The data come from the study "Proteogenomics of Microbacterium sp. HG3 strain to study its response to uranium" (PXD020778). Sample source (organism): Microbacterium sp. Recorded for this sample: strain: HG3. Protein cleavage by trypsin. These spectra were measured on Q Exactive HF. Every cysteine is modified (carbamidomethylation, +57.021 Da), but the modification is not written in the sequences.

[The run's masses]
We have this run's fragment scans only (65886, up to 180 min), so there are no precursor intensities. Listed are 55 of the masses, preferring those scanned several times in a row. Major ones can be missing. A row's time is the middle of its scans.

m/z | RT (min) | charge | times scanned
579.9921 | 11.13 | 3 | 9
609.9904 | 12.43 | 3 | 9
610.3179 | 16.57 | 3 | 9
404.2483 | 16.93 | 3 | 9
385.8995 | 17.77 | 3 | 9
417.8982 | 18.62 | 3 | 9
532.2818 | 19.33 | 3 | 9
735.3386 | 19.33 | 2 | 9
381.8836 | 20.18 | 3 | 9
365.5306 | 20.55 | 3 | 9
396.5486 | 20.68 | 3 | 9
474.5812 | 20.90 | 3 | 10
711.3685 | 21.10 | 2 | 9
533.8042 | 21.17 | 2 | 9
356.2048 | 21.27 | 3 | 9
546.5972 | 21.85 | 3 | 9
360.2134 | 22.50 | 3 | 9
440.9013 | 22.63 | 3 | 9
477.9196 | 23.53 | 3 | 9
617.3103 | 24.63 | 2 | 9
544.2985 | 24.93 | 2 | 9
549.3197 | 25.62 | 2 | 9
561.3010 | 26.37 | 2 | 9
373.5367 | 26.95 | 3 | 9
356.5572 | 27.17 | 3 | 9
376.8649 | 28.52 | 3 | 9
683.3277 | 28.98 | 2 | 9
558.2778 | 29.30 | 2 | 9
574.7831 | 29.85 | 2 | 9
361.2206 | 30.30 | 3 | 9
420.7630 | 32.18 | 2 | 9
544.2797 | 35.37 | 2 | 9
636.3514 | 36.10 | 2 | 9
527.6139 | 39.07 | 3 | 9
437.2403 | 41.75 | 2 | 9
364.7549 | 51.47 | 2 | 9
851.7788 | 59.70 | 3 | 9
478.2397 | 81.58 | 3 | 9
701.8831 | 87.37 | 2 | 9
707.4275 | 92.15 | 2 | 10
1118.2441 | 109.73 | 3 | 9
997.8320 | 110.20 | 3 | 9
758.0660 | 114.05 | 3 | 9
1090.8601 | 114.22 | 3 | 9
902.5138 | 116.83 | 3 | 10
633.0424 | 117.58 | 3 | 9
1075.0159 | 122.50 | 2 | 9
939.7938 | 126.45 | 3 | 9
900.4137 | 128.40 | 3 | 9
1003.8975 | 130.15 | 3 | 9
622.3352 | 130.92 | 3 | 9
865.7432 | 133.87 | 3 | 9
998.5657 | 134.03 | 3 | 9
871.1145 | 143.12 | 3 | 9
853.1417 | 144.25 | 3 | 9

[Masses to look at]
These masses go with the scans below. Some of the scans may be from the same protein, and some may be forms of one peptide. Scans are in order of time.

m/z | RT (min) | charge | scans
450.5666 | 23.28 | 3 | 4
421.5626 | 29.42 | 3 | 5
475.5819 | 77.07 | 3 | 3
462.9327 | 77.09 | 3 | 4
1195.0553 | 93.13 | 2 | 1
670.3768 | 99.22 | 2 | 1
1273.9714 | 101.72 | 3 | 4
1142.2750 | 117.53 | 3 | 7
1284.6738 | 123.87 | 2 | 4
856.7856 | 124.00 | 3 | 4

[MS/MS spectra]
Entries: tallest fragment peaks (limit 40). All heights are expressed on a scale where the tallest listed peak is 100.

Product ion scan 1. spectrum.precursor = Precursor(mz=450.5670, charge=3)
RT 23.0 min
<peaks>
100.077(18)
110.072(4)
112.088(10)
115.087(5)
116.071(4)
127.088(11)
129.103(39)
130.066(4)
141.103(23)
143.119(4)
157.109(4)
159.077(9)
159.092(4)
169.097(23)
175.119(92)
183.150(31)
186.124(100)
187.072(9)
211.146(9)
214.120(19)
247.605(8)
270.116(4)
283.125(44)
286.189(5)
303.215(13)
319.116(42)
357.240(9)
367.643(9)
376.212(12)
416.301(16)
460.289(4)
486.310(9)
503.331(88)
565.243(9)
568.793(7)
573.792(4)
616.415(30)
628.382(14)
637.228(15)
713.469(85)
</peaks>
Sequences that fit: {"NVAAGADPISLKR, carrying a calcium ion in place of two protons (+37.947 Da) at an undetermined site": 0.90}
Source protein: Chaperonin GroEL (groL, A0ACD4B3T3, Microbacterium maritypicum)
Labelled peaks:
a2	186.124
y1	175.119
y4	503.331
y6	713.469
int PI-CO	183.150
y5	616.415
b2	214.120
y3	416.301
b7	637.228
y2	303.215
immonium R-NH3	112.088
y4-NH3	486.310
int PI	211.146
y6(2+)	357.240
y11(2+)	568.793
y2-NH3	286.189
y1-H2O	157.109

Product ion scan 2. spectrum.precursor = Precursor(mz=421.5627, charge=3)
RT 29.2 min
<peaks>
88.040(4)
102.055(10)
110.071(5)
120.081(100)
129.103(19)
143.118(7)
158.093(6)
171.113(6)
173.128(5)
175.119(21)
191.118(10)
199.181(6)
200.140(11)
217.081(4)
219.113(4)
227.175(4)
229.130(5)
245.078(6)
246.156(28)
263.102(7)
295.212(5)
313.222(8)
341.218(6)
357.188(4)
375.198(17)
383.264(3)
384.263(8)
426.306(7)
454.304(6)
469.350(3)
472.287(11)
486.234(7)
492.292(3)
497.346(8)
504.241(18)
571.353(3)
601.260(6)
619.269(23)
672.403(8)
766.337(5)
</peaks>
Sequences that fit: {"AKIIAFDEEAR": 0.99}
Source protein: Chaperonin GroEL (groL, A0ACD4B3T3, Microbacterium maritypicum)
Labelled peaks:
immonium F	120.081
y2	246.156
y5	619.269
y1	175.119
y4	504.241
y3	375.198
b2	200.140
immonium E	102.055
int AF-CO	191.118
b5	497.346
b3	313.222
int FD	263.102
y4-H2O	486.234
b4	426.306
int II-CO	199.181
int DE	245.078
y1-NH3	158.093
y5-H2O	601.260
y2-NH3	229.130
b3-H2O	295.212
y6	766.337
int DE-CO	217.081
immonium D	88.040
int AF	219.113
y3-H2O	357.188
int II	227.175
a5	469.350

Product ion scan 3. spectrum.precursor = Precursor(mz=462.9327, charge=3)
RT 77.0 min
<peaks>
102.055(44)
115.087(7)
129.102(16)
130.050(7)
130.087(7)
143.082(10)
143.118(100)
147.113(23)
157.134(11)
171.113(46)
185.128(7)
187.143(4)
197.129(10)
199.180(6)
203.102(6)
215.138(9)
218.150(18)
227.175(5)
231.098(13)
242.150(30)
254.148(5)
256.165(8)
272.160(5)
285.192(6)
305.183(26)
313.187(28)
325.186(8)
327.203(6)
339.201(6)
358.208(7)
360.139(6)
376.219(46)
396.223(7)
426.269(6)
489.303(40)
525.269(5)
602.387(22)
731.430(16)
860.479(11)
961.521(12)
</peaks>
Sequences that fit: {"AVAAITEELLASAK": 0.99}
Source protein: Chaperonin GroEL (groL, A0ACD4B3T3, Microbacterium maritypicum)
Labelled peaks:
a2	143.118
y4	376.219
b2	171.113
immonium E	102.055
y5	489.303
b3	242.150
b4	313.187
y3	305.183
y1	147.113
y6	602.387
y2	218.150
y7	731.430
y1-H2O	129.102
int TE	231.098
y9	961.521
int AI-CO	157.134
y8	860.479
int IT-H2O	197.129
int AA	143.082
int IT	215.138
int AAI	256.165
int AA-CO	115.087
y4-H2O	358.208
y1-NH3	130.087
int AI	185.128
int LL-CO	199.180
int TE-CO	203.102
int TEE	360.139
b5	426.269
a4	285.192
int LAS-H2O	254.148
int LL	227.175
int LAS	272.160
int IT-CO	187.143

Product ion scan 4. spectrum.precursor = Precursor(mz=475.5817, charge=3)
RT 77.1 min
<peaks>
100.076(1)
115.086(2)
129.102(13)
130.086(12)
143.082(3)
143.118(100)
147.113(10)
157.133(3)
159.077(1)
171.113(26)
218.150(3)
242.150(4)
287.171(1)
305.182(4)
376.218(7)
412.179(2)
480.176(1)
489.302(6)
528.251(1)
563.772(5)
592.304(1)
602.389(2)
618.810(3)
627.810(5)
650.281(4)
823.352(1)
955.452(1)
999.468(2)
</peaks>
Compared with scan 3, the neutral mass is about 37.95 Da heavier. Recurring here: that scan's b2, b3, y1, y2, y3, y4, y5 and y6. Shifted by that mass: scan 3's y9 to 999.468.
Sequences that fit: {"AVAAITEELLASAK with a calcium ion in place of two protons (+37.947 Da); the site is not settled": 0.90}
Source protein: Chaperonin GroEL (groL, A0ACD4B3T3, Microbacterium maritypicum)
Labelled peaks:
a2	143.118
b2	171.113
y1-H2O	129.102
y1-NH3	130.086
y1	147.113
y4	376.218
y5	489.302
y12(2+)	627.810
y3	305.182
b3	242.150
y12-H2O(2+)	618.810
int AA	143.082
y2	218.150
int AA-CO	115.086
y6	602.389
y9	999.468
y3-H2O	287.171
b8	823.352
int AS	159.077

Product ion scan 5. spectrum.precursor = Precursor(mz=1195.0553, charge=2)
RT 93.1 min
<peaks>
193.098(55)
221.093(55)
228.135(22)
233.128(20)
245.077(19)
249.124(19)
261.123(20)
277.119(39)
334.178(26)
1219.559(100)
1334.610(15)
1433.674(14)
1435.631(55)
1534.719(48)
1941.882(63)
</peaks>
Sequences that fit: {"GYINPYFVTDPERQEAVFED": 0.45, "GYLNPYFVTDPERQEAVFED": 0.45}
Source protein: Chaperonin GroEL (groL, A0ACD4B3T3, Microbacterium maritypicum)
Labelled peaks (first sequence):
y10	1219.559
y16	1941.882
a2	193.098
y12	1435.631
b2	221.093
y13	1534.719
int FE	277.119
b3	334.178
int IN	228.135
int PY	261.123
int PY-CO	233.128
y2-H2O	245.077
int FE-CO	249.124
y11	1334.610

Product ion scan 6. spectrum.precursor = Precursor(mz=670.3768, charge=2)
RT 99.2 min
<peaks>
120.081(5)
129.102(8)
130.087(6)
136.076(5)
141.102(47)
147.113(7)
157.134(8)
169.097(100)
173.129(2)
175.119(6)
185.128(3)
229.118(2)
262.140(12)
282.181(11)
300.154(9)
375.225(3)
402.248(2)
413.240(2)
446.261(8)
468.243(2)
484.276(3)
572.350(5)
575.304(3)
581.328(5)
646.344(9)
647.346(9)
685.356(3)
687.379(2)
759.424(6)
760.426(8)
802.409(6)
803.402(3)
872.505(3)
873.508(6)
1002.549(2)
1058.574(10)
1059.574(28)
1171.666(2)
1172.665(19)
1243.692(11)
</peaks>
Sequences that fit: {"PAIGELIAEAIDK": 0.99}
Source protein: Chaperonin GroEL (groL, A0ACD4B3T3, Microbacterium maritypicum)
Labelled peaks:
b2	169.097
a2	141.102
y2	262.140
b3	282.181
y10	1058.574
y6	646.344
int IGE	300.154
y4	446.261
y1-H2O	129.102
int AI-CO	157.134
y1	147.113
y7	759.424
y1-NH3	130.087
b6	581.328
y8	872.505
int AI	185.128
y3	375.225
y5	575.304
int IGEL	413.240
b5	468.243
int ID	229.118
y11	1171.666

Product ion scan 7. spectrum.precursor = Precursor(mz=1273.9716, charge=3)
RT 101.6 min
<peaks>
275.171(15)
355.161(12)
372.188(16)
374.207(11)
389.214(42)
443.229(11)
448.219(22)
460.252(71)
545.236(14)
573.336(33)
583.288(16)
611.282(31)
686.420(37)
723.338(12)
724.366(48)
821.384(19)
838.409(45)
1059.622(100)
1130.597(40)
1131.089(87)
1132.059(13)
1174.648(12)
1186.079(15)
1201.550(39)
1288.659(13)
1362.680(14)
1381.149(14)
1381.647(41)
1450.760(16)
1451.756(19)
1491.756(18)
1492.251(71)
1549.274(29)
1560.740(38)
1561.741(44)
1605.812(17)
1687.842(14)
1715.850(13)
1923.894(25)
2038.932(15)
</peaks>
Sequences that fit: {"FDKGYINPYFVTDPERQEAVFEDPYILIANQK": 0.45, "FDKGYLNPYFVTDPERQEAVFEDPYILIANQK": 0.45}
Source protein: Chaperonin GroEL (groL, A0ACD4B3T3, Microbacterium maritypicum)
Labelled peaks (first sequence):
y9	1059.622
y4	460.252
b6	724.366
b7	838.409
b13 M+1	1561.741
y3	389.214
b23(2+) M+1	1381.647
b13	1560.740
y6	686.420
y5	573.336
b5	611.282
b4	448.219
b7-NH3	821.384
y12 M+1	1451.756
y25(2+)	1491.756
y12	1450.760
y3-NH3	372.188
a5	583.288
y2	275.171
b23(2+)	1381.149
y10	1174.648
int PYFVTD	723.338
y4-NH3	443.229
int PYI	374.207

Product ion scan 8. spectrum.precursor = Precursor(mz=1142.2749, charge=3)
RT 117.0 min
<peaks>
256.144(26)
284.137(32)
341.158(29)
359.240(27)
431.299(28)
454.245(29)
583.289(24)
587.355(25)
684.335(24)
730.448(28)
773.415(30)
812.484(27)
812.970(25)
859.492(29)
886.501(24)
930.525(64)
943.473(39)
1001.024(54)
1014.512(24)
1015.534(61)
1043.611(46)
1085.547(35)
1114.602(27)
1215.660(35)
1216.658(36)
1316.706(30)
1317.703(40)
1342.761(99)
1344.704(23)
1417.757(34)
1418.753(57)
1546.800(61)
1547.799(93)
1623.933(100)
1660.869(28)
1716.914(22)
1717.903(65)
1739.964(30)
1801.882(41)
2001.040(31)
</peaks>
Sequences that fit: {"EIDSKEQIAATASISAADPAIGELIAEAIDKVGK": 0.50, "EVESKEQIAATASISAADPAIGELIAEAIDKVGK": 0.40}
Source protein: Chaperonin GroEL (groL, A0ACD4B3T3, Microbacterium maritypicum), if the peptide is right
Labelled peaks (first sequence):
y16	1623.933
y13	1342.761
y9	930.525
y10	1043.611
b18	1801.882
b8	943.473
b10	1085.547
y29-H2O(2+)	1417.757
y8	859.492
y7	730.448
y4	431.299
b9	1014.512

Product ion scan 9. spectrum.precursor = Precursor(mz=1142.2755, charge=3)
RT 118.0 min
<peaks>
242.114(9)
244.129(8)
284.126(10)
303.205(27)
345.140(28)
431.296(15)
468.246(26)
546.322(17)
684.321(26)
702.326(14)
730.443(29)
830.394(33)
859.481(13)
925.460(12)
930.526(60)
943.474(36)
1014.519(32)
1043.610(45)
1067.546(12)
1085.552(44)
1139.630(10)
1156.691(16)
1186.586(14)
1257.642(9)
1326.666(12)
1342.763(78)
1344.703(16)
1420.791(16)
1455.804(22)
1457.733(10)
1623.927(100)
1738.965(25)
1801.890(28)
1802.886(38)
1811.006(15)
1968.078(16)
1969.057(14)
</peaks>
Sequences that fit: {"EIDSKEQIAATASISAADPAIGELIAEAIDKVGK": 0.45, "EVESKEQIAATASISAADPAIGELIAEAIDKVGK": 0.40}
Source protein: Chaperonin GroEL (groL, A0ACD4B3T3, Microbacterium maritypicum), if the peptide is right
Labelled peaks (first sequence):
y16	1623.927
y13	1342.763
y9	930.526
y10	1043.610
b10	1085.552
b18 M+1	1802.886
b8	943.474
b7	830.394
b9	1014.519
y7	730.443
int SAAD	345.140
b18	1801.890
y3	303.205
int PAIGE	468.246
b6-H2O	684.321
y17	1738.965
y5	546.322
y11	1156.691
y20	1968.078
y4	431.296
b11	1186.586
b6	702.326
y8	859.481
b13-H2O	1326.666
b10-H2O	1067.546
b8-H2O	925.460
b14	1457.733
int ADP	284.126
b12	1257.642
int DK	244.129

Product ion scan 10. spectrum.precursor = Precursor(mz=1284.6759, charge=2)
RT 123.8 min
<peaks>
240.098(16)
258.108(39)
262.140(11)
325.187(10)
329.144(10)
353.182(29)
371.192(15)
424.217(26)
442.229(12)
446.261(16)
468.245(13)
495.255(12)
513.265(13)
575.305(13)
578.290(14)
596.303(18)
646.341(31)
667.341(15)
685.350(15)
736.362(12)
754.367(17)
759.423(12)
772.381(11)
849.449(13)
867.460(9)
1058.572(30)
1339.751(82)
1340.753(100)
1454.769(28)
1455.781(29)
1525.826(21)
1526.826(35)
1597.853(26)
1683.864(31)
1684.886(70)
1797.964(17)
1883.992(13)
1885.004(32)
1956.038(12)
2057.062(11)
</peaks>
Relative to scan 6, the neutral mass is about 1228.60 Da heavier. Shared peaks include scan 6's y2, y4, y5, y6, y7 and y10.
Sequences that fit: {"EQIAATASISAADPAIGELIAEAIDK": 0.99}
Source protein: Chaperonin GroEL (groL, A0ACD4B3T3, Microbacterium maritypicum)
Labelled peaks:
y13 M+1	1340.753
y13	1339.751
b2	258.108
y15 M+1	1526.826
y17	1683.864
y6	646.341
y10	1058.572
b3-H2O	353.182
y14 M+1	1455.781
y14	1454.769
b4-H2O	424.217
y15	1525.826
b6-H2O	596.303
b8-H2O	754.367
b2-H2O	240.098
y4	446.261
b3	371.192
b7-H2O	667.341
b7	685.350
int PAIGE	468.245
y19	1883.992
b5	513.265
y5	575.305
b5-H2O	495.255
b4	442.229
y7	759.423
b8	772.381
y2	262.140
b9-H2O	867.460

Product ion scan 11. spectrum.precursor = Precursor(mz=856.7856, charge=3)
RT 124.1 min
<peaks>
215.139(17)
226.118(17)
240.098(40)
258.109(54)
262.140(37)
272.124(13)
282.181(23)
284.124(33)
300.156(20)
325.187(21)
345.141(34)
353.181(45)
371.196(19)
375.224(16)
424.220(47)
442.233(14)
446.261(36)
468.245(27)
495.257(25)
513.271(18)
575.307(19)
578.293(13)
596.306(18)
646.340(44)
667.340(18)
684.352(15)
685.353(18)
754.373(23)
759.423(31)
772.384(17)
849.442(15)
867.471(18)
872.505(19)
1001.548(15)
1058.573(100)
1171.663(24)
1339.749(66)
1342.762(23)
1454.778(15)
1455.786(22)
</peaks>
The same neutral mass as scan 10, in a different charge state and at about the same time. The peaks in common include that scan's y2, y4, y5, y6, y7, y10, y13 and y14.
Sequences that fit: {"EQIAATASISAADPAIGELIAEAIDK": 0.99}
Source protein: Chaperonin GroEL (groL, A0ACD4B3T3, Microbacterium maritypicum)
Labelled peaks:
y10	1058.573
y13	1339.749
b2	258.109
b4-H2O	424.220
b3-H2O	353.181
y6	646.340
b2-H2O	240.098
y2	262.140
y4	446.261
int SAAD	345.141
int ADP	284.124
y7	759.423
int PAIGE	468.245
b5-H2O	495.257
y11	1171.663
b8-H2O	754.373
int PAI	282.181
y14 M+1	1455.786
int IGE	300.156
y5	575.307
b3	371.196
y8	872.505
b7	685.353
b6-H2O	596.306
b5	513.271
b7-H2O	667.340
b8	772.384
y3	375.224
y9	1001.548
y14	1454.778
b4	442.233
int AEA	272.124

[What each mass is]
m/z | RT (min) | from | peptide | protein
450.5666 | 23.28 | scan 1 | NVAAGADPISLKR and a calcium ion in place of two protons (+37.947 Da), position not fixed by the fragments | groL
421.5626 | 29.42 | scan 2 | AKIIAFDEEAR | groL
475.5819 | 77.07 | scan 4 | AVAAITEELLASAK with a calcium ion in place of two protons (+37.947 Da); the site is not settled | groL
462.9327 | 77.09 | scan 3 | AVAAITEELLASAK | groL
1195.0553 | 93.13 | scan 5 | GYINPYFVTDPERQEAVFED (I or L uncertain) | groL
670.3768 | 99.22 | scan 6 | PAIGELIAEAIDK | groL
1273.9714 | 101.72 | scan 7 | FDKGYINPYFVTDPERQEAVFEDPYILIANQK (I or L uncertain) | groL
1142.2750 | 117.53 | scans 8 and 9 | EIDSKEQIAATASISAADPAIGELIAEAIDKVGK (only a guess) | groL, if the peptide is right
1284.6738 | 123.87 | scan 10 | EQIAATASISAADPAIGELIAEAIDK | groL
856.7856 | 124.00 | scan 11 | EQIAATASISAADPAIGELIAEAIDK | groL

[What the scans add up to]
- Scans 1, 2, 3, 4, 5, 6, 7, 10 and 11: 7 peptides of Chaperonin GroEL (groL, A0ACD4B3T3, Microbacterium maritypicum). These scans cover residues 2-12, 105-117, 122-135, 141-166 and 193-224 of its 539 residues. Scans 8 and 9 may belong here too.